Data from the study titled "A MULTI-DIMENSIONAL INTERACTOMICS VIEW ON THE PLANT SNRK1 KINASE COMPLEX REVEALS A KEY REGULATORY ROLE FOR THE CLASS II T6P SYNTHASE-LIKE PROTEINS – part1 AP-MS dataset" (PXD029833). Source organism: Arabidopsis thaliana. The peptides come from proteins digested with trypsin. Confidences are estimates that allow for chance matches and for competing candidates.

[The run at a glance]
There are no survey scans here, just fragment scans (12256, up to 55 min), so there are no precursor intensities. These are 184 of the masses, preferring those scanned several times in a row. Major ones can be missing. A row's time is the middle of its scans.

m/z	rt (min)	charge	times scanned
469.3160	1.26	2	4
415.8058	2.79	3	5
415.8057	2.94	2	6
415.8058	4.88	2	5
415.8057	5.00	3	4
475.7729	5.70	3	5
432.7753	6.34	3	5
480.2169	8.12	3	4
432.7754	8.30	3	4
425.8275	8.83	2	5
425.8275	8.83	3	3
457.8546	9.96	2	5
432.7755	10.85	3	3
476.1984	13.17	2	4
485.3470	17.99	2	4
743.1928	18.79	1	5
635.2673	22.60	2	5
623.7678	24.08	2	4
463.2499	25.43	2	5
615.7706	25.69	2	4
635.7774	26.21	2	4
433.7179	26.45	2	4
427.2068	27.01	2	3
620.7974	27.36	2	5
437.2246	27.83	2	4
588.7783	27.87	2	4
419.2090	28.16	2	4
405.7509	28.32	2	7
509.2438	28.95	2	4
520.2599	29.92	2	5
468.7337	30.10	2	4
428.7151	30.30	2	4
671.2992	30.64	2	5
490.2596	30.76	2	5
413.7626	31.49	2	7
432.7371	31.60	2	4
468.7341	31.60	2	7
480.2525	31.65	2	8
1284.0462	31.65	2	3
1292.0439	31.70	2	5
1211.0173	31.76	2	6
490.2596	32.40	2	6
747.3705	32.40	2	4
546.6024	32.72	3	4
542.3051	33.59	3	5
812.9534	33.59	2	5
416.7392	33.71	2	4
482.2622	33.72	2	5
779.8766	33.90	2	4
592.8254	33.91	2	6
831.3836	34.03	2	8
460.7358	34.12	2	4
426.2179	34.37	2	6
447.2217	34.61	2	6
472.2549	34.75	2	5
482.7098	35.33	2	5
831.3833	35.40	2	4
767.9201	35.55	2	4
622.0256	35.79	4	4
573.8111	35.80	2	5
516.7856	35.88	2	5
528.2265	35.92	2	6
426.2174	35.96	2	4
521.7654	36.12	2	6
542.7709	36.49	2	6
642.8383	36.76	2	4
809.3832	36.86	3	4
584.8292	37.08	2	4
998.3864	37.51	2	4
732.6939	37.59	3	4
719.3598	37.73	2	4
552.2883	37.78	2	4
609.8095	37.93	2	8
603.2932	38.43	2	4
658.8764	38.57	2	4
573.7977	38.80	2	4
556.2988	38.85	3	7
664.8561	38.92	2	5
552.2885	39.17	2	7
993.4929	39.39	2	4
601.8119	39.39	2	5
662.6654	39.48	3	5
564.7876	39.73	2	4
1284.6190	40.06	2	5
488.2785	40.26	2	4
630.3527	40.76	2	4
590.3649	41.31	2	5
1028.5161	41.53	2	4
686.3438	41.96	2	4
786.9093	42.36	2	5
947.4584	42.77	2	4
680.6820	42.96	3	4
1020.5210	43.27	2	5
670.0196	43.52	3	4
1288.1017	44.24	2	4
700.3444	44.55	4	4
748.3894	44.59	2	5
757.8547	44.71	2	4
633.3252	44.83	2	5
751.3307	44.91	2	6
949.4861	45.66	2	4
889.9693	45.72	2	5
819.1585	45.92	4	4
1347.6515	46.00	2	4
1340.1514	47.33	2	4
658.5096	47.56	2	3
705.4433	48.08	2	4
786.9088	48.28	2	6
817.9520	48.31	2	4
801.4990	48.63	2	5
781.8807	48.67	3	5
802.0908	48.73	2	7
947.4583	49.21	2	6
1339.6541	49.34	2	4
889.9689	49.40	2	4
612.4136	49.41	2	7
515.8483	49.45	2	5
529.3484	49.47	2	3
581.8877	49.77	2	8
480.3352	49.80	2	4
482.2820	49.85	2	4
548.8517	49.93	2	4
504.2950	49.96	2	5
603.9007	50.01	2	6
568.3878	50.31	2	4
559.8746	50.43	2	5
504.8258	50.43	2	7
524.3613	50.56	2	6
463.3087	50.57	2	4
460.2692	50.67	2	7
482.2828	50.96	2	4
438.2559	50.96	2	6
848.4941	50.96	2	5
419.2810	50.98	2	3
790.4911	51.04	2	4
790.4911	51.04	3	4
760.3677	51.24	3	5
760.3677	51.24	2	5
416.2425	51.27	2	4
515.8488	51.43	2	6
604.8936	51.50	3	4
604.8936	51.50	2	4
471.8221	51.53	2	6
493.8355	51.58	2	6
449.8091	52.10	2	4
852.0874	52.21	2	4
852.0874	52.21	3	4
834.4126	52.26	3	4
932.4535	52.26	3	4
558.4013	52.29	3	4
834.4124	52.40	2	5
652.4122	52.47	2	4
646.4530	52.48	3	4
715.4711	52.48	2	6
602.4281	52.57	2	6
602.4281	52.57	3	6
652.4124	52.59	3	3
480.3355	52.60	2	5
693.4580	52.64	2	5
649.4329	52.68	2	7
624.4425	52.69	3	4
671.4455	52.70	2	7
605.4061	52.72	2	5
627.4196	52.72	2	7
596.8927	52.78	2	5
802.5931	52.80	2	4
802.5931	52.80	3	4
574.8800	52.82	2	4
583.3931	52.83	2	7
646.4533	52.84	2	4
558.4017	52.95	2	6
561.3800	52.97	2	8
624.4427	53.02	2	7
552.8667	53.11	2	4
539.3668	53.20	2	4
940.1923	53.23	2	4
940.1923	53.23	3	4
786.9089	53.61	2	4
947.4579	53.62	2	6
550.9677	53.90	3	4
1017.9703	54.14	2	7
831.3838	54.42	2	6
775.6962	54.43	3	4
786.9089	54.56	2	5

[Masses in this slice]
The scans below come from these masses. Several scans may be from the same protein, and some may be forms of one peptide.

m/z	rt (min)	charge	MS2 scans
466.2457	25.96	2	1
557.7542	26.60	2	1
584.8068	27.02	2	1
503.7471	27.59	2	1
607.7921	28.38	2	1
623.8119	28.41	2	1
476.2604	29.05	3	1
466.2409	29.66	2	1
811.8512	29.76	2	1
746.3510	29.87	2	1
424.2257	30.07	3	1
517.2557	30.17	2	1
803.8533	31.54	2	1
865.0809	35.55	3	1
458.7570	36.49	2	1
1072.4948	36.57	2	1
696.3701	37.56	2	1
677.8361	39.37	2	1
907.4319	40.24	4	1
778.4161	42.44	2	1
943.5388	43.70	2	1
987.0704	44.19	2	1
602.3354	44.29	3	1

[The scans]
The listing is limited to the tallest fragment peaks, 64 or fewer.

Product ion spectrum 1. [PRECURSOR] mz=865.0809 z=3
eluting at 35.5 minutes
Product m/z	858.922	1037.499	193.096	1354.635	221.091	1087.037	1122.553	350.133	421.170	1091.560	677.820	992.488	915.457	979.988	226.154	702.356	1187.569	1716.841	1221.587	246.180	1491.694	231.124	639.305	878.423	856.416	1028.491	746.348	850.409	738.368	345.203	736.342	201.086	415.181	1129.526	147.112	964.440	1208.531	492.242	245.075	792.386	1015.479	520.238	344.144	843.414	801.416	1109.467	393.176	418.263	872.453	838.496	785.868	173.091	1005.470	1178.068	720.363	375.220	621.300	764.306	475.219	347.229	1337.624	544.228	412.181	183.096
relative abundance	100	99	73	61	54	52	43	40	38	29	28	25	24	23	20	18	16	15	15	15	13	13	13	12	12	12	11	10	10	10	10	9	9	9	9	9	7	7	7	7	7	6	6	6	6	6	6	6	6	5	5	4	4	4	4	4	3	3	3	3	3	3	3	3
What each peak is: {"y1 +K": 147.112, "y2 +V": 246.180, "y3 +E": 375.220, "y7": 878.423, "y8 +H": 1015.479, "y9 +N": 1129.526, "y11 +PQ": 1354.635, "y11 2+": 677.820, "y12 +H": 1491.694, "y12 2+": 746.348, "y14 +PK": 1716.841, "y14 2+": 858.922, "y15 2+ +I": 915.457, "y16 2+ +E": 979.988, "y17 2+ +D": 1037.499, "y18 2+ +V": 1087.037, "y19 2+ +A": 1122.553, "b2 +GY": 221.091, "b3 +E": 350.133, "b4 +A": 421.170, "b5 +V": 520.238, "b7 +DE": 764.306, "y14-NH3 2+": 850.409, "y17-H2O 2+": 1028.491, "y20-H2O 2+": 1178.068, "b11-H2O": 1221.587, "a2": 193.096, "a4": 393.176, "a5": 492.242, "internal EA-CO": 173.091, "internal EA": 201.086, "internal PK": 226.154, "internal DE": 245.075, "internal VDE": 344.144, "internal EAVD": 415.181}
Candidates:
#1 GYEAVDEIPKHPQNHSTWEEVK - firm, 99%
From: Protein RRC1 (RRC1, Q9C5J3)

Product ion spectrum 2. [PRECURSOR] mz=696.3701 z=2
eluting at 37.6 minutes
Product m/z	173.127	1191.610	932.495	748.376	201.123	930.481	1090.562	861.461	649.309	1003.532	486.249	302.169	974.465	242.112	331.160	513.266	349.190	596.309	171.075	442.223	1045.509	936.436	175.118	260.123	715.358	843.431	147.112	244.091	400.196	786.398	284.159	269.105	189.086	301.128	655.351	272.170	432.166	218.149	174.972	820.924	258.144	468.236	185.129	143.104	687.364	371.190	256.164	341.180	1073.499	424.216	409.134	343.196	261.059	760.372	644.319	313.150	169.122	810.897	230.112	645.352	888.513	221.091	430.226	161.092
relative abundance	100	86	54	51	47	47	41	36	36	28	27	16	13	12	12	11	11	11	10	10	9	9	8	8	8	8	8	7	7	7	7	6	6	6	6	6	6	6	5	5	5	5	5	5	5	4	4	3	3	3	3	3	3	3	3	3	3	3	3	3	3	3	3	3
What each peak is: {"y1 +K": 147.112, "y2 +A": 218.149, "y3 +M": 349.190, "y4 +H": 486.249, "y5 +Y": 649.309, "y6 +V": 748.376, "y7 +I": 861.461, "y8 +A": 932.495, "y9 +A": 1003.532, "y10 +S": 1090.562, "y11 +T": 1191.610, "y11 2+": 596.309, "b2 +TV": 201.123, "b3 +T": 302.169, "y4-H2O": 468.236, "b3-H2O": 284.159, "b4-H2O": 371.190, "b5-H2O": 442.223, "b6-H2O": 513.266, "a2": 173.127, "parent-H2O 2+": 687.364, "internal TS-CO": 161.092, "internal TS-H2O": 171.075, "internal AI": 185.129, "internal TS": 189.086, "internal SAA": 230.112, "internal TSA-H2O": 242.112, "internal AAI": 256.164, "internal TSA": 260.123, "internal HM": 269.105, "internal YH": 301.128, "internal TSAA": 331.160, "internal SAAI": 343.196, "internal VYH": 400.196, "internal YHM": 432.166}
Candidates:
#1 TVTSAAIVYHMAK - firm, 99%
From: Regulator of nonsense transcripts 1 homolog (UPF1, Q9FJR0)

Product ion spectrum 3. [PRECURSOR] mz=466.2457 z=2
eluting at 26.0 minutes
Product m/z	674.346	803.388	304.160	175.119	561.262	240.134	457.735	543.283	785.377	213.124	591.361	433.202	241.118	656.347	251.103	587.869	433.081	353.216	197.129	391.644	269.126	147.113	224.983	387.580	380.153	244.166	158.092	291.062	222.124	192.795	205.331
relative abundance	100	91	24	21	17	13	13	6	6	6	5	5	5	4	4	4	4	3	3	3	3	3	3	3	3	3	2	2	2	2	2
What each peak is: {"y1 +R": 175.119, "y2 +E": 304.160, "y3 +E": 433.202, "y4 +Q": 561.262, "y5 +L": 674.346, "y6 +E": 803.388, "y1-NH3": 158.092, "y6-H2O": 785.377, "b2-H2O": 240.134, "b2-NH3": 241.118, "b3-H2O": 353.216, "parent-NH3 2+": 457.735}
Candidates:
#1 KELQEER - firm, 99%
From: Nuclear-pore anchor (NUA, A4GSN8)

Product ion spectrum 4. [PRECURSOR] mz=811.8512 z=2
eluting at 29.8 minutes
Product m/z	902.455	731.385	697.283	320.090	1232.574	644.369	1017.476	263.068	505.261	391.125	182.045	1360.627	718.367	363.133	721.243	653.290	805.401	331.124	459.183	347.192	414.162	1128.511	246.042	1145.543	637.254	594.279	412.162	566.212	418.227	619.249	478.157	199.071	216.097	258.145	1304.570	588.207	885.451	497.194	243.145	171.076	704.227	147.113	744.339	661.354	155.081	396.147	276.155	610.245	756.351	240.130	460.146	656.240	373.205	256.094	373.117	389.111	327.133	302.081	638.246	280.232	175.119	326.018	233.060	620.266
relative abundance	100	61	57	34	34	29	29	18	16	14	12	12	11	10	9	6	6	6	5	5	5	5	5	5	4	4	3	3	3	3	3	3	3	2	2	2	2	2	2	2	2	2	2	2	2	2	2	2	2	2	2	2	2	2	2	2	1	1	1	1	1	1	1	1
What each peak is: {"y1 +K": 147.113, "y2 +E": 276.155, "y3 +A": 347.192, "y4 +A": 418.227, "y5 +S": 505.261, "y7 +GV": 661.354, "y8 +G": 718.367, "y9 +S": 805.401, "y10 +P": 902.455, "y11 +D": 1017.476, "y12 +Q": 1145.543, "y13 +S": 1232.574, "y15 +GA": 1360.627, "b2 +DM[Oxidation]": 263.068, "b3 +G": 320.090, "b4 +A": 391.125, "b5 +S": 478.157, "b7 +QD": 721.243, "y2-H2O": 258.145, "y12-NH3": 1128.511, "b2-CH4SO": 199.071, "b3-CH4SO": 256.094, "b3-H2O": 302.081, "b4-H2O": 373.117, "b5-CH4SO": 414.162, "b5-H2O": 460.146, "b6-H2O": 588.207, "b7-NH3": 704.227, "a4": 363.133, "internal SQ": 216.097, "internal SQD": 331.124}
Candidates:
#1 DM[Oxidation]GASQDPSGGVSAAEK - firm, 99%
From: Polyadenylate-binding protein 1 (PABN1, Q93VI4)

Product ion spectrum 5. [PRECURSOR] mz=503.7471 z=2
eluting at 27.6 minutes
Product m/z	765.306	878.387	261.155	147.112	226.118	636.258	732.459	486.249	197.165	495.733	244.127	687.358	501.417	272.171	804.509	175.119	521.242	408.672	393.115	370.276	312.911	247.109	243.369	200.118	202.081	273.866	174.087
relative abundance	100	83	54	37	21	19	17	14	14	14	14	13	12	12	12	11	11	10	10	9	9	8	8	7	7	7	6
What each peak is: {"y1 +K": 147.112, "y2 +N": 261.155, "y4 +ME": 521.242, "y5 +D": 636.258, "y6 +E": 765.306, "y7 +I": 878.387, "b4": 486.249, "y2-NH3": 244.127}
Candidates:
#1 KIEDMENK - firm, 99%
From: Peroxisomal and mitochondrial division factor 1 (PMD1, Q9LXR8)

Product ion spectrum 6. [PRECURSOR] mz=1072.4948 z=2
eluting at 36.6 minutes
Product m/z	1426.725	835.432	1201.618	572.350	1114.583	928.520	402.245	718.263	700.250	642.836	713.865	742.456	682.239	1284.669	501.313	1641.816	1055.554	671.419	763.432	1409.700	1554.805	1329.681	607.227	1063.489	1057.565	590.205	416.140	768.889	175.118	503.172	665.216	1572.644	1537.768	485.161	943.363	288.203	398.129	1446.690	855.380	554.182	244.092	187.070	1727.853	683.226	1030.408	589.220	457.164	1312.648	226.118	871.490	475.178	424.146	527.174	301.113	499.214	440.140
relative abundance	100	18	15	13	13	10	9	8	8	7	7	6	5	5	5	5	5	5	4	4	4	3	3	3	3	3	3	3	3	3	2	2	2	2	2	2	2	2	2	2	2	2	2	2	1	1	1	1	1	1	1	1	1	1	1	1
What each peak is: {"y1 +R": 175.118, "y2 +I": 288.203, "y3 +N": 402.245, "y4 +V": 501.313, "y5 +A": 572.350, "y6 +V": 671.419, "y7 +A": 742.456, "y8 +E": 871.490, "y9 +G": 928.520, "y10 +E": 1057.565, "y11 +G": 1114.583, "y12 +S": 1201.618, "y13 +Q": 1329.681, "y14 +P": 1426.725, "y14 2+": 713.865, "y16 +SQ": 1641.816, "b3 +GGE": 244.092, "b4 +G": 301.113, "b5 +D": 416.140, "b6 +S": 503.172, "b7 +S": 590.205, "b8 +Q": 718.263, "b10 +PQ": 943.363, "b11 +S": 1030.408, "b17": 1572.644, "y13-NH3": 1312.648, "y14-NH3": 1409.700, "y15-NH3": 1537.768, "y15-H2O 2+": 768.889, "b5-H2O": 398.129, "b6-H2O": 485.161, "b8-H2O": 700.250, "a6": 475.178, "parent-H2O 2+": 1063.489, "internal GE": 187.070, "internal QP": 226.118, "internal PQSGE": 499.214}
Candidates:
#1 GGEGDSSQPQSGEGEAVAVNIR - firm, 99%
From: Ubiquitin domain-containing protein DSK2b (DSK2B, Q9SII8)

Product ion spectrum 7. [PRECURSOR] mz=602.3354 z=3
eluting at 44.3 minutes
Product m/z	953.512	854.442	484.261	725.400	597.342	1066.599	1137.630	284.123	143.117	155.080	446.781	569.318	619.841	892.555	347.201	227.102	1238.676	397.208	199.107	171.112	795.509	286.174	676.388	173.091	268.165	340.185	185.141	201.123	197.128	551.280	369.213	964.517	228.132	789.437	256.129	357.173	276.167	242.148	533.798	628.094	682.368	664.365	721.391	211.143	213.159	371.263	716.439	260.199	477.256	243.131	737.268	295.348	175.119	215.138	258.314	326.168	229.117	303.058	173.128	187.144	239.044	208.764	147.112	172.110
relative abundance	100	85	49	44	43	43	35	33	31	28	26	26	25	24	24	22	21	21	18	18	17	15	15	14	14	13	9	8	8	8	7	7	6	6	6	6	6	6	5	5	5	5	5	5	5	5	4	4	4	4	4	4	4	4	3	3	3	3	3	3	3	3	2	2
What each peak is: {"y1 +R": 175.119, "y2 +T": 276.167, "y3 +A": 347.201, "y4 +H": 484.261, "y5 +L": 597.342, "y6 +Q": 725.400, "y7 +E": 854.442, "y8 +V": 953.512, "y8 2+": 477.256, "y9 +I": 1066.599, "y9 2+": 533.798, "y10 +A": 1137.630, "y10 2+": 569.318, "y11 +T": 1238.676, "y11 2+": 619.841, "y12 2+ +L": 676.388, "y14 2+ +PE": 789.437, "b2 +GL": 171.112, "b3 +G": 228.132, "b8-H2O": 721.391, "a2": 143.117, "internal GP": 155.080, "internal TA": 173.091, "internal LT-CO": 187.144, "internal LT-H2O": 197.128, "internal PE-CO": 199.107, "internal VE-CO": 201.123, "internal IV": 213.159, "internal LT": 215.138, "internal PE": 227.102, "internal VE": 229.117, "internal QL": 242.148, "internal EL": 243.131, "internal LGP": 268.165, "internal GPE": 284.123, "internal LTA": 286.174, "internal PEL": 340.185, "internal VEQ": 357.173, "internal LGPE": 397.208}
Candidates:
#1 GLGPELTAIVEQLHATR - firm, 99%
From: DExH-box ATP-dependent RNA helicase DExH12 (BRR2A, Q9SYP1)

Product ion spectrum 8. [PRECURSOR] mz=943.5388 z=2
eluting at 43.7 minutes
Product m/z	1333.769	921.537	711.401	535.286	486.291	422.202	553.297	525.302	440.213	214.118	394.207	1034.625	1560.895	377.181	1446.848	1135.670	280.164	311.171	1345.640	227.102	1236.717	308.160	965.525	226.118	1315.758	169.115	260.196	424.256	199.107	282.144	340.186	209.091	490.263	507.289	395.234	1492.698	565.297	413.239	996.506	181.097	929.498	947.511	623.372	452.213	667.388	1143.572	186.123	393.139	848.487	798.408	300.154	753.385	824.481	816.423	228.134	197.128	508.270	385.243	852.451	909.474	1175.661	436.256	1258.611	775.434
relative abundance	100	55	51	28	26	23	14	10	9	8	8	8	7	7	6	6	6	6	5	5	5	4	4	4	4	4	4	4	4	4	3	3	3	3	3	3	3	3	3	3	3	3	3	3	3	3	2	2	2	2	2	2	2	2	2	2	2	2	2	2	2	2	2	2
What each peak is: {"y2 +LK": 260.196, "y4 +PE": 486.291, "y6 +PQ": 711.401, "y7 +I": 824.481, "y8 +P": 921.537, "y9 +I": 1034.625, "y10 +T": 1135.670, "y11 +T": 1236.717, "y12 +P": 1333.769, "y12 2+": 667.388, "y13 +L": 1446.848, "y14 +N": 1560.895, "b2 +EP": 227.102, "b4 +VN": 440.213, "b5 +L": 553.297, "b8 +PTT": 852.451, "b9 +I": 965.525, "b11 +PI": 1175.661, "y12-H2O": 1315.758, "b2-H2O": 209.091, "b3-H2O": 308.160, "b4-H2O": 422.202, "b5-H2O": 535.286, "b9-H2O": 947.511, "a2": 199.107, "a5": 525.302, "internal VN-CO": 186.123, "internal PV": 197.128, "internal VN": 214.118, "internal PQ": 226.118, "internal NL": 228.134, "internal PTT-H2O": 282.144, "internal PTT": 300.154, "internal PVN": 311.171, "internal PEL": 340.186, "internal LPTT": 413.239, "internal PVNL": 424.256, "internal PIPQ": 436.256, "internal PQPE": 452.213, "internal PQPEL": 565.297, "internal PTTIPI": 623.372}
Candidates:
#1 EPVNLPTTIPIPQPELK - firm, 99%
From: Protein RRC1 (RRC1, Q9C5J3)

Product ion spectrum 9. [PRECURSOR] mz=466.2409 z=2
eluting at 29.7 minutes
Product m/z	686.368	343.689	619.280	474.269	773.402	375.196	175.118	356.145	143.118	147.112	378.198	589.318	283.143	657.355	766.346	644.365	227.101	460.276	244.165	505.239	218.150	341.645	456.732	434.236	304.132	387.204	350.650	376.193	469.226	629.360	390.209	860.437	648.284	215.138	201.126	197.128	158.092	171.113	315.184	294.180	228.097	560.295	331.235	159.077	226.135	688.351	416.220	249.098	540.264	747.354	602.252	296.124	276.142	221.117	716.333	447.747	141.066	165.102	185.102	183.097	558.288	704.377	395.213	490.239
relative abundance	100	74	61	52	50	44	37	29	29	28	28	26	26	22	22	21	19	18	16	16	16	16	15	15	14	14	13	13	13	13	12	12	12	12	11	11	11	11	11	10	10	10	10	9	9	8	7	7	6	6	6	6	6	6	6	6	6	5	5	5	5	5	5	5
What each peak is: {"y1 +K": 147.112, "y2 +A": 218.150, "y3 +I": 331.235, "y4 +E": 460.276, "y5 +E": 589.318, "y6 +P": 686.368, "y6 2+": 343.689, "y7 +S": 773.402, "y7 2+": 387.204, "y8 +S": 860.437, "b2 +AS": 159.077, "y2-NH3": 201.126, "y7-H2O 2+": 378.198, "b2-H2O": 141.066, "b3-H2O": 228.097, "internal PEE": 356.145, "internal PEEI": 469.226, "internal PEEIA": 540.264}
Candidates:
#1 ASSPEEIAK - firm, 99%
From: Pentatricopeptide repeat-containing protein At4g35850, mitochondrial (At4g35850, Q8VYR5)

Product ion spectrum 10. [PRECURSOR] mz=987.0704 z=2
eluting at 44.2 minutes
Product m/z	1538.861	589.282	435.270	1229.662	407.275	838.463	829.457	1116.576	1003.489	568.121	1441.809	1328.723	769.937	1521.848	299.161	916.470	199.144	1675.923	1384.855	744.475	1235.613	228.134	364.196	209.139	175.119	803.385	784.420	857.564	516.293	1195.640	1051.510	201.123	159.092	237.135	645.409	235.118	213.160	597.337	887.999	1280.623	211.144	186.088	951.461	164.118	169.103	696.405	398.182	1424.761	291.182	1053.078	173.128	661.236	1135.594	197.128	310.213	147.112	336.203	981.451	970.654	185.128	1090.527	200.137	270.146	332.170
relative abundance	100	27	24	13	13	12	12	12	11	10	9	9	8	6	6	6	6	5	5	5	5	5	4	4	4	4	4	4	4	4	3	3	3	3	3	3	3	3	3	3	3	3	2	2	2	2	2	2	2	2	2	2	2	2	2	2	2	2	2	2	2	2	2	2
What each peak is: {"y1 +R": 175.119, "y4 +HYN": 589.282, "y6 +VD": 803.385, "y7 +I": 916.470, "y8 +S": 1003.489, "y9 +L": 1116.576, "y10 +L": 1229.662, "y11 +V": 1328.723, "y12 +L": 1441.809, "y13 +P": 1538.861, "y13 2+": 769.937, "y14 +H": 1675.923, "y14 2+": 838.463, "y15 2+ +V": 887.999, "b2 +VV": 199.144, "b4 +VH": 435.270, "b6 +PL": 645.409, "b7 +V": 744.475, "b8 +L": 857.564, "b13": 1384.855, "y13-NH3": 1521.848, "y14-H2O 2+": 829.457, "a4": 407.275, "internal LS-CO": 173.128, "internal LS": 201.123, "internal VH-CO": 209.139, "internal PL": 211.144, "internal LV": 213.160, "internal HP": 235.118, "internal VH": 237.135, "internal PLV": 310.213, "internal VVH": 336.203}
Candidates:
#1 VVVHPLVLLSIVDHYNR - firm, 99%
From: 26S proteasome non-ATPase regulatory subunit 7 homolog A (RPN8A, O24412)

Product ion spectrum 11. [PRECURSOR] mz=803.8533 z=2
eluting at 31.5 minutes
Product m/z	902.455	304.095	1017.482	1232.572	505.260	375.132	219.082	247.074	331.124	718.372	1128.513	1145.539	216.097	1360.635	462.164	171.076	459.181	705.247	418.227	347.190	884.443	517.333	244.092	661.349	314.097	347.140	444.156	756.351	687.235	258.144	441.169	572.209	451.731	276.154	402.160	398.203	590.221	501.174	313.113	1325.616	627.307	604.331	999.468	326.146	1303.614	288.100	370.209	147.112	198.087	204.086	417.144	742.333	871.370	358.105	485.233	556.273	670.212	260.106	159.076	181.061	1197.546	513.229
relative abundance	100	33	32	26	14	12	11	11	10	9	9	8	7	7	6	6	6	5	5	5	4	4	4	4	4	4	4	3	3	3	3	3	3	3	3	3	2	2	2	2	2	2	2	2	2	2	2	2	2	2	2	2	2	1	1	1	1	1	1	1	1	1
Compared with scan 4, this peptide measures about 16.00 Da lighter. The peaks in common include that scan's y5, y7, y8, y10, y11, y12, y13 and y15. Moved by the same mass: that scan's b2 to 247.074, b3 to 304.095, b4 to 375.132, b5 to 462.164, b7 to 705.247.
What each peak is: {"y1 +K": 147.112, "y2 +E": 276.154, "y3 +A": 347.190, "y4 +A": 418.227, "y5 +S": 505.260, "y6 +V": 604.331, "y7 +G": 661.349, "y8 +G": 718.372, "y10 +PS": 902.455, "y10 2+": 451.731, "y11 +D": 1017.482, "y12 +Q": 1145.539, "y13 +S": 1232.572, "y14 +A": 1303.614, "y15 +G": 1360.635, "b2 +DM": 247.074, "b3 +G": 304.095, "b4 +A": 375.132, "b5 +S": 462.164, "b6 +Q": 590.221, "b7 +D": 705.247, "y2-H2O": 258.144, "y10-H2O": 884.443, "y11-H2O": 999.468, "y12-NH3": 1128.513, "b5-H2O": 444.156, "b6-H2O": 572.209, "b7-H2O": 687.235, "a4": 347.140, "internal AS": 159.076, "internal SQ-H2O": 198.087, "internal SQ": 216.097, "internal QD": 244.092, "internal MGA": 260.106, "internal SQD-H2O": 313.113, "internal SQD": 331.124, "internal PSGGV": 398.203, "internal ASQD": 402.160, "internal PSGGVS": 485.233}
Candidates:
#1 DMGASQDPSGGVSAAEK - firm, 99%
From: Polyadenylate-binding protein 1 (PABN1, Q93VI4)

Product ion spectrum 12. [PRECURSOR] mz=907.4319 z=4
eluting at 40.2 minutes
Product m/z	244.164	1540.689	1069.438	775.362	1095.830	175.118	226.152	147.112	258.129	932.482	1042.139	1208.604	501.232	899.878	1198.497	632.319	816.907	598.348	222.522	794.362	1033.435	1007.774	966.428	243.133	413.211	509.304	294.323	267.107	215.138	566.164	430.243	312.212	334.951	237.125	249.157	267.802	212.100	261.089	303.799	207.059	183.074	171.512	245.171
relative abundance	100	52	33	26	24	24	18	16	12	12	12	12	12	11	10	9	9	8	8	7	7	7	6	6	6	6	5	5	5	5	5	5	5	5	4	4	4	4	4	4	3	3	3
What each peak is: nothing assigned
Candidates: no peptide assigned

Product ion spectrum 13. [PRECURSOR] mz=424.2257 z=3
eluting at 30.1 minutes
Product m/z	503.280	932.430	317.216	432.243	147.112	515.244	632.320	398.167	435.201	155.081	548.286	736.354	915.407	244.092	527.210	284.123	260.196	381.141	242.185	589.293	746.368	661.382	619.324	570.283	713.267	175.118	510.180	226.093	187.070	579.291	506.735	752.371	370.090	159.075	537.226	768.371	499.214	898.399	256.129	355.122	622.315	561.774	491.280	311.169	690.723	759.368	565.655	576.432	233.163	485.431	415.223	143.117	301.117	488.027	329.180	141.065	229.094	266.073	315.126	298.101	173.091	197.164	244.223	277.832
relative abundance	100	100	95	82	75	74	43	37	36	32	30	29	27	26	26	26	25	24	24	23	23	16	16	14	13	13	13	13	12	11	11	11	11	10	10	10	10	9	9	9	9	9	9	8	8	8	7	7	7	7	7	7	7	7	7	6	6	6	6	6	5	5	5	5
What each peak is: {"y1 +K": 147.112, "y2 +L": 260.196, "y3 +G": 317.216, "y4 +D": 432.243, "y5 +A": 503.280, "y6 +E": 632.320, "y7 +N": 746.368, "y9 +GE": 932.430, "y10 2+ +P": 515.244, "y11 2+ +K": 579.291, "b2 +LK": 242.185, "y9-NH3": 915.407, "y10-NH3 2+": 506.735, "y11-H2O 2+": 570.283, "b6-NH3": 622.315, "b6-H2O 2+": 311.169, "internal PG": 155.081, "internal GE-CO": 159.075, "internal GE": 187.070, "internal EN": 244.092, "internal PGE": 284.123, "internal NEA": 315.126, "internal PGEN": 398.167, "internal PGENE": 527.210}
Candidates:
#1 LKPGENEADGLK - firm, 99%
From: Pre-mRNA cleavage factor Im 25 kDa subunit 2 (CFIS2, Q8GXS3)

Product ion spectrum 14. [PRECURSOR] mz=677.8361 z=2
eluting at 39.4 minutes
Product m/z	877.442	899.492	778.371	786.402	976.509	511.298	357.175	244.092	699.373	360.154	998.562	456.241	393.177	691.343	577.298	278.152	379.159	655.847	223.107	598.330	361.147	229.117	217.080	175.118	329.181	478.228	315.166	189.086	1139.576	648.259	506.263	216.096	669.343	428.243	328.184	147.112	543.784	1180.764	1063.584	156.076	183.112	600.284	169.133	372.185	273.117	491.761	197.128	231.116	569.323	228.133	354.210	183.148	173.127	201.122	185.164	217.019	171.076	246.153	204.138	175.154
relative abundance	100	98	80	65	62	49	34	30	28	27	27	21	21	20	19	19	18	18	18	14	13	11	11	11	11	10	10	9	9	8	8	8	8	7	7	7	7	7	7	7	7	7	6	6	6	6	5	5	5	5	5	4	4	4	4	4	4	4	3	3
What each peak is: {"y1 +K": 147.112, "y2 +M": 278.152, "y3 +D": 393.177, "y4 +L": 506.263, "y6 +NA": 691.343, "y8 +VS": 877.442, "y9 +V": 976.509, "b3 +YSQ": 379.159, "b4 +V": 478.228, "b5 +V": 577.298, "b7 +SN": 778.371, "y10-H2O 2+": 543.784, "b3-H2O": 361.147, "a2": 223.107, "internal SNA": 273.117, "internal SQV": 315.166, "internal VSNA": 372.185}
Candidates:
#1 YSQVVSNALDMK - firm, 99%
From: Small ribosomal subunit protein uS13z/uS13y/uS13x (RPS18A, P34788)

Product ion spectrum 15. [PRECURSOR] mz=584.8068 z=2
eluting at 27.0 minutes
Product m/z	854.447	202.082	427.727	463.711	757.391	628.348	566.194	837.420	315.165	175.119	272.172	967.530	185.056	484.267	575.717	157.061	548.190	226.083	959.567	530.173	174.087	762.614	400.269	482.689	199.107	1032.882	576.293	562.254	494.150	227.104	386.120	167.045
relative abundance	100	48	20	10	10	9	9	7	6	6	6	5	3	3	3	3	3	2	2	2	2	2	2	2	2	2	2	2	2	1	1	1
What each peak is: {"y1 +R": 175.119, "y2 +P": 272.172, "y3 +K": 400.269, "y5 +NN": 628.348, "y6 +E": 757.391, "y7 +P": 854.447, "y7 2+": 427.727, "y8 +L": 967.530, "y8 2+": 484.267, "b2 +SN": 202.082, "b3 +L": 315.165, "y7-NH3": 837.420, "b2-NH3": 185.056, "a2": 174.087, "parent-NH3 2+": 576.293, "internal PE-CO": 199.107, "internal PE": 227.104}
Candidates:
#1 SNLPENNKPR - firm, 99%
From: hypothetical protein (AT9943_LOCUS3398, A0A7G2DWB9)

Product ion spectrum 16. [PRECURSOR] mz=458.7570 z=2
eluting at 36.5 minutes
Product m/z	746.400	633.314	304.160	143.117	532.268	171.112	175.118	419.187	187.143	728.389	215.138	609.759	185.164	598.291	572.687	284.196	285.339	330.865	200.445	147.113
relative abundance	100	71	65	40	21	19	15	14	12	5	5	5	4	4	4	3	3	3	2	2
What each peak is: {"y1 +R": 175.118, "y2 +E": 304.160, "y5 +SEL": 633.314, "y6 +I": 746.400, "b2 +VA": 171.112, "b3 +I": 284.196, "y6-H2O": 728.389, "a2": 143.117}
Candidates:
#1 VAISELER - tentative, 45%
#2 VALSEIER - tentative, 45%
From: hypothetical protein (AT9943_LOCUS19641, A0A7G2F972)

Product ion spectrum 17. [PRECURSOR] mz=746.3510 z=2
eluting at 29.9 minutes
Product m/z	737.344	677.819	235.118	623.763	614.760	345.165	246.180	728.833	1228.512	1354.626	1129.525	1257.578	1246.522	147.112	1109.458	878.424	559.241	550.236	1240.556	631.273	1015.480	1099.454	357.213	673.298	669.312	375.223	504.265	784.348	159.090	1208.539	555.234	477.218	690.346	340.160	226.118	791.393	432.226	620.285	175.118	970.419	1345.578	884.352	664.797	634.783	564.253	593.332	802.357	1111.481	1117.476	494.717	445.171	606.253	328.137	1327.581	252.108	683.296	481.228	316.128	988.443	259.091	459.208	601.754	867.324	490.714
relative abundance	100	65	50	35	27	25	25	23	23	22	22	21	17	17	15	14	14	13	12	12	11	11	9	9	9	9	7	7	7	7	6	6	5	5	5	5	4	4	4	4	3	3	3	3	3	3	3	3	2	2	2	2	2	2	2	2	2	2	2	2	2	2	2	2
Against scan 1, this peptide measures about 1101.53 Da lighter. The peaks in common include that scan's y1, y2, y3, y7, y8, y9, y11 and y11 2+.
What each peak is: {"y1 +K": 147.112, "y2 +V": 246.180, "y3 +E": 375.223, "y4 +E": 504.265, "y5 +W": 690.346, "y6 +T": 791.393, "y7 +S": 878.424, "y8 +H": 1015.480, "y9 +N": 1129.525, "y10 +Q": 1257.578, "y11 +P": 1354.626, "y11 2+": 677.819, "b2 +HP": 235.118, "b4 +QN": 477.218, "b7 +HST": 802.357, "b8 +W": 988.443, "b8 2+": 494.717, "b9 +E": 1117.476, "b9 2+": 559.241, "b10 +E": 1246.522, "b10 2+": 623.763, "b11 +V": 1345.578, "b11 2+": 673.298, "y3-H2O": 357.213, "y10-NH3": 1240.556, "y10-H2O 2+": 620.285, "y11-NH3 2+": 669.312, "b3-H2O": 345.165, "b4-H2O": 459.208, "b6-H2O": 683.296, "b7-H2O": 784.348, "b8-H2O": 970.419, "b9-H2O": 1099.454, "b9-H2O 2+": 550.236, "b10-H2O": 1228.512, "b10-H2O 2+": 614.760, "b11-H2O": 1327.581, "parent-H2O 2+": 737.344, "internal PQ": 226.118, "internal NH": 252.108, "internal EE": 259.091, "internal WE": 316.128, "internal PQN": 340.160, "internal WEE": 445.171, "internal PQNHS": 564.253, "imm W": 159.090}
Candidates:
#1 HPQNHSTWEEVK - firm, 99%
From: Protein RRC1 (RRC1, Q9C5J3)

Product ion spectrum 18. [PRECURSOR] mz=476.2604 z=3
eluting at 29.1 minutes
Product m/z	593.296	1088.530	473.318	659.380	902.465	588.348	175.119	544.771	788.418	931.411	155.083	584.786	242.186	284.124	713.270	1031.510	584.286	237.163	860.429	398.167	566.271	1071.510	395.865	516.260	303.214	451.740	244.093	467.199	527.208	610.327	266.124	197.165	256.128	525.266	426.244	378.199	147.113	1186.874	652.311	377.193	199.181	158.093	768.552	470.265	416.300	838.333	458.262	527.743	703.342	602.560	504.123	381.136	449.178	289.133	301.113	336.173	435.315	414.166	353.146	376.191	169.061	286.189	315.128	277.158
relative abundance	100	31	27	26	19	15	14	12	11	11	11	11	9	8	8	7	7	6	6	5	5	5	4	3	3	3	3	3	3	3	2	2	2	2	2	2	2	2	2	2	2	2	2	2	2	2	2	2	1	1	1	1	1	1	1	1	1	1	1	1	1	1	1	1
Relative to scan 13, this peptide measures about 156.10 Da heavier. Recurring here: scan 13's b2. Shifted by that mass: scan 13's y1 to 303.214 (y2 here), y2 to 416.300 (y3 here), y3 to 473.318 (y4 here), y4 to 588.348 (y5 here), y5 to 659.380 (y6 here).
What each peak is: {"y1 +R": 175.119, "y2 +K": 303.214, "y3 +L": 416.300, "y4 +G": 473.318, "y4 2+": 237.163, "y5 +D": 588.348, "y6 +A": 659.380, "y7 +E": 788.418, "y8 +N": 902.465, "y8 2+": 451.740, "y9 +E": 1031.510, "y9 2+": 516.260, "y10 +G": 1088.530, "y10 2+": 544.771, "y11 2+ +P": 593.296, "y11 3+": 395.865, "b2 +LK": 242.186, "y1-NH3": 158.093, "y2-NH3": 286.189, "y10-NH3": 1071.510, "y11-H2O 2+": 584.286, "y11-NH3 2+": 584.786, "internal PG": 155.083, "internal EN": 244.093, "internal PGE": 284.124, "internal GEN": 301.113, "internal NEA": 315.128, "internal PGEN": 398.167, "internal PGENE": 527.208}
Candidates:
#1 LKPGENEADGLKR - firm, 99%
From: Pre-mRNA cleavage factor Im 25 kDa subunit 2 (CFIS2, Q8GXS3)

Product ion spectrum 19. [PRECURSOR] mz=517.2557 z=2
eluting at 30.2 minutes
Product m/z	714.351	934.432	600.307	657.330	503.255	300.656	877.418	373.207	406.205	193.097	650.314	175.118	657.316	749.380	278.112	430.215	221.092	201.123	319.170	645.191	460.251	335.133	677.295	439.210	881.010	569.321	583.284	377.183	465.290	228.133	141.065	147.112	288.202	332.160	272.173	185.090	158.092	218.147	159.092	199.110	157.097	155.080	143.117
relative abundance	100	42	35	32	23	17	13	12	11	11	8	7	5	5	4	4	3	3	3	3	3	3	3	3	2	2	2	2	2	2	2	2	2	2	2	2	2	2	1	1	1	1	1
What each peak is: {"y1 +R": 175.118, "y3 +GS": 319.170, "y4 +S": 406.205, "y5 +P": 503.255, "y6 +P": 600.307, "y6 2+": 300.656, "y7 +G": 657.330, "y8 +G": 714.351, "y9 +Y": 877.418, "y9 2+": 439.210, "y10 +G": 934.432, "b2 +VG": 157.097, "b4 +YG": 377.183, "y1-NH3": 158.092, "y6-NH3": 583.284, "internal GP": 155.080, "internal PS": 185.090, "internal GY-CO": 193.097, "internal GY": 221.092, "internal GYG": 278.112, "internal GYGG": 335.133}
Candidates:
#1 VGYGGPPSGSR - firm, 99%
From: DEAD-box ATP-dependent RNA helicase 37 (RH37, Q84W89)

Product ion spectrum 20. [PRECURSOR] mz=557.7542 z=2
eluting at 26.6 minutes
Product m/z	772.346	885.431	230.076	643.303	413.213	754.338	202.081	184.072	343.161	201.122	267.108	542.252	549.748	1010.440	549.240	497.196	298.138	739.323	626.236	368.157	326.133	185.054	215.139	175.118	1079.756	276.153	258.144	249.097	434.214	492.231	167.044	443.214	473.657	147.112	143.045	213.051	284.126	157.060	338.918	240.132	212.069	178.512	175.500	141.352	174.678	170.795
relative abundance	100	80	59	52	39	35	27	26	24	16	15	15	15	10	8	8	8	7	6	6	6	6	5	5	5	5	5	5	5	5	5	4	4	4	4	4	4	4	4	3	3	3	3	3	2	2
What each peak is: {"y1 +K": 147.112, "y2 +E": 276.153, "y3 +H": 413.213, "y4 +E": 542.252, "y5 +T": 643.303, "y6 +E": 772.346, "y7 +L": 885.431, "y7 2+": 443.214, "b2 +ND": 230.076, "b3 +L": 343.161, "y2-H2O": 258.144, "y6-H2O": 754.338, "y7-H2O 2+": 434.214, "b2-H2O": 212.069, "b2-NH3": 213.051, "b3-NH3": 326.133, "a2": 202.081, "parent-NH3 2+": 549.240, "internal EH-H2O": 249.097, "internal EH": 267.108, "internal TEH": 368.157, "internal ETEH": 497.196}
Candidates:
#1 NDLETEHEK - firm, 99%
From: Nuclear-pore anchor (NUA, A4GSN8)

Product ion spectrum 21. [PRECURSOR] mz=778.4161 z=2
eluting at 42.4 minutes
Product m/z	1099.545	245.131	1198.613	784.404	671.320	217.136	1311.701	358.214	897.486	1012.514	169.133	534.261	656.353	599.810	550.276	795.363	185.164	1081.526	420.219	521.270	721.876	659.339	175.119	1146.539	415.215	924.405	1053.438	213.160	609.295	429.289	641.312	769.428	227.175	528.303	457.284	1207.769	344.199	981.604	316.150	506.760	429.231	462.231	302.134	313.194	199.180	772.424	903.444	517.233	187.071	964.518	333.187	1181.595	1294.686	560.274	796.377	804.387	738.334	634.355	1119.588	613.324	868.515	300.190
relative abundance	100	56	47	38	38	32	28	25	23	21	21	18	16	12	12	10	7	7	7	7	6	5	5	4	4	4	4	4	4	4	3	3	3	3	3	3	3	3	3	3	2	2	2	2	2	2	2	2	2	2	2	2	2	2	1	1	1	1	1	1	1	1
What each peak is: {"y1 +R": 175.119, "y3 +SA": 333.187, "y4 +S": 420.219, "y5 +N": 534.261, "y6 +H": 671.320, "y7 +L": 784.404, "y8 +I": 897.486, "y9 +D": 1012.514, "y9 2+": 506.760, "y10 +S": 1099.545, "y10 2+": 550.276, "y11 +V": 1198.613, "y11 2+": 599.810, "y12 +L": 1311.701, "y12 2+": 656.353, "y13 2+ +M": 721.876, "b2 +LM": 245.131, "b3 +L": 358.214, "b4 +V": 457.284, "b6 +SD": 659.339, "b7 +I": 772.424, "y5-NH3": 517.233, "y10-H2O": 1081.526, "y11-NH3": 1181.595, "b10-NH3": 1119.588, "a2": 217.136, "a4": 429.289, "internal LV-CO": 185.164, "internal IL-CO": 199.180, "internal LV": 213.160, "internal IL": 227.175, "internal LVS": 300.190, "internal VSD": 302.134, "internal SDI": 316.150, "internal MLV": 344.199, "internal LVSD": 415.215, "internal SDIL": 429.231}
Candidates:
#1 LMLVSDILHNSSAR - fair, 70%
#2 LMLVSDIIHNSSAR - speculative, 30%
From: Protein RRC1 (RRC1, Q9C5J3) (or a close relative)

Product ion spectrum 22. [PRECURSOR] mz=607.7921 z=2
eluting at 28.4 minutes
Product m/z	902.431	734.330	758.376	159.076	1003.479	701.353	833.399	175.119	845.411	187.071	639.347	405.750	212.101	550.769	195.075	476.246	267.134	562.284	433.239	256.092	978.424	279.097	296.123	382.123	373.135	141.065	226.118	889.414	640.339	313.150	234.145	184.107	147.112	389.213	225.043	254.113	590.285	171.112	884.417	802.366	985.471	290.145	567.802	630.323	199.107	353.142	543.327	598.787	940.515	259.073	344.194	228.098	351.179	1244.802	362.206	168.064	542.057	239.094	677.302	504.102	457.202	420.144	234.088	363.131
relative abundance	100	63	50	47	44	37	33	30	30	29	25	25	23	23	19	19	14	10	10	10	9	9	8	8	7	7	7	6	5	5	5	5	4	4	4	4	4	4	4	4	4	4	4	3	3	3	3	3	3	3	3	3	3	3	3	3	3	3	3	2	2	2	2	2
What each peak is: {"y1 +R": 175.119, "y2 +D": 290.145, "y3 +V": 389.213, "y4 +S": 476.246, "y6 +PQ": 701.353, "y6 2+": 351.179, "y7 +G": 758.376, "y8 +S": 845.411, "y9 +G": 902.431, "y10 +T": 1003.479, "y11 2+ +P": 550.769, "b2 +NP": 212.101, "b3 +T": 313.150, "b5 +GS": 457.202, "y9-H2O": 884.417, "y10-H2O": 985.471, "b2-NH3": 195.075, "b3-NH3": 296.123, "b4-NH3": 353.142, "a2": 184.107, "parent-H2O 2+": 598.787, "internal TG-H2O": 141.065, "internal TG": 159.076, "internal PT-CO": 171.112, "internal PT": 199.107, "internal PQ": 226.118}
Candidates:
#1 NPTGSGPQSVDR - firm, 99%
From: La-related protein 1C (LARP1C, Q94K80)

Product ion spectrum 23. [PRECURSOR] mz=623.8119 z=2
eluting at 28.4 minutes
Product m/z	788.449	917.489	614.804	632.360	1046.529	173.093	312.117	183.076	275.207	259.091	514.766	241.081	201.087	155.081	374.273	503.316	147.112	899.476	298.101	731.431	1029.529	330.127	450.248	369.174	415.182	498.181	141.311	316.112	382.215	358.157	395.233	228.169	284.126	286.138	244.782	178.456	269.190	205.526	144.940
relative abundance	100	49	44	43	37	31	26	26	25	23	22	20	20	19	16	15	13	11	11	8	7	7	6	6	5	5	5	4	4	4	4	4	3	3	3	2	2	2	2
What each peak is: {"y1 +K": 147.112, "y2 +K": 275.207, "y3 +V": 374.273, "y4 +E": 503.316, "y5 +E": 632.360, "y6 +V": 731.431, "y7 +G": 788.449, "y8 +E": 917.489, "y9 +E": 1046.529, "b2 +EA": 201.087, "b3 +E": 330.127, "y8-H2O": 899.476, "y8-H2O 2+": 450.248, "y9-H2O 2+": 514.766, "b2-H2O": 183.076, "b3-H2O": 312.117, "b5-H2O": 498.181, "a2": 173.093, "parent-H2O 2+": 614.804, "internal VK": 228.169, "internal EE-H2O": 241.081, "internal EE": 259.091, "internal EGV": 286.138, "internal EEG-H2O": 298.101, "internal EEG": 316.112, "internal VEE": 358.157, "internal EEGV": 415.182}
Candidates:
#1 EAEEGVEEVKK - firm, 99%
From: COP9 signalosome complex subunit 7 (CSN7, Q94JU3)

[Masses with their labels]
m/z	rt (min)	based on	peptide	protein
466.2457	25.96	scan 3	KELQEER	NUA
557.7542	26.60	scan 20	NDLETEHEK	NUA
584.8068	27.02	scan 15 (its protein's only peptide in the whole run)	SNLPENNKPR	hypothetical protein (A0A7G2DWB9) (rests on one peptide)
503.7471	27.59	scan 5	KIEDMENK	PMD1
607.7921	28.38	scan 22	NPTGSGPQSVDR	LARP1C
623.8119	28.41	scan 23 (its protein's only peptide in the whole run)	EAEEGVEEVKK	CSN7 (rests on one peptide)
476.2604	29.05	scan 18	LKPGENEADGLKR	CFIS2
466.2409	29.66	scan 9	ASSPEEIAK	At4g35850
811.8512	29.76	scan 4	DM[Oxidation]GASQDPSGGVSAAEK	PABN1
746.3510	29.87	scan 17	HPQNHSTWEEVK	RRC1
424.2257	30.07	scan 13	LKPGENEADGLK	CFIS2
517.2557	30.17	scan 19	VGYGGPPSGSR	RH37
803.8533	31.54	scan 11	DMGASQDPSGGVSAAEK	PABN1
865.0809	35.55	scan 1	GYEAVDEIPKHPQNHSTWEEVK	RRC1
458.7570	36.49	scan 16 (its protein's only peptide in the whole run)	VAISELER (I or L uncertain)	hypothetical protein (A0A7G2F972) (rests on one peptide)
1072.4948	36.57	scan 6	GGEGDSSQPQSGEGEAVAVNIR	DSK2B
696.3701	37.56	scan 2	TVTSAAIVYHMAK	UPF1
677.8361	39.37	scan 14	YSQVVSNALDMK	RPS18A
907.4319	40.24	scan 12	unassigned	-
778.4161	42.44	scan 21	LMLVSDILHNSSAR (I or L uncertain)	RRC1 (or a close relative)
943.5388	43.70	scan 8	EPVNLPTTIPIPQPELK	RRC1
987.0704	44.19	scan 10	VVVHPLVLLSIVDHYNR	RPN8A
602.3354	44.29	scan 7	GLGPELTAIVEQLHATR	BRR2A

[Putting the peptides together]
- Scans 1, 8, 17 and 21: 4 peptides of Protein RRC1 (RRC1, Q9C5J3). These scans cover residues 498-511, 672-693 and 710-726 of its 946 residues. 1 of the peptides could also come from a close relative.
- Scans 3 and 20: 2 peptides of Nuclear-pore anchor (NUA, A4GSN8). These scans cover residues 858-864 and 1072-1080 of its 2093 residues.
- Scans 13 and 18: 2 peptides of Pre-mRNA cleavage factor Im 25 kDa subunit 2 (CFIS2, Q8GXS3). These scans cover residues 81-93 of its 200 residues.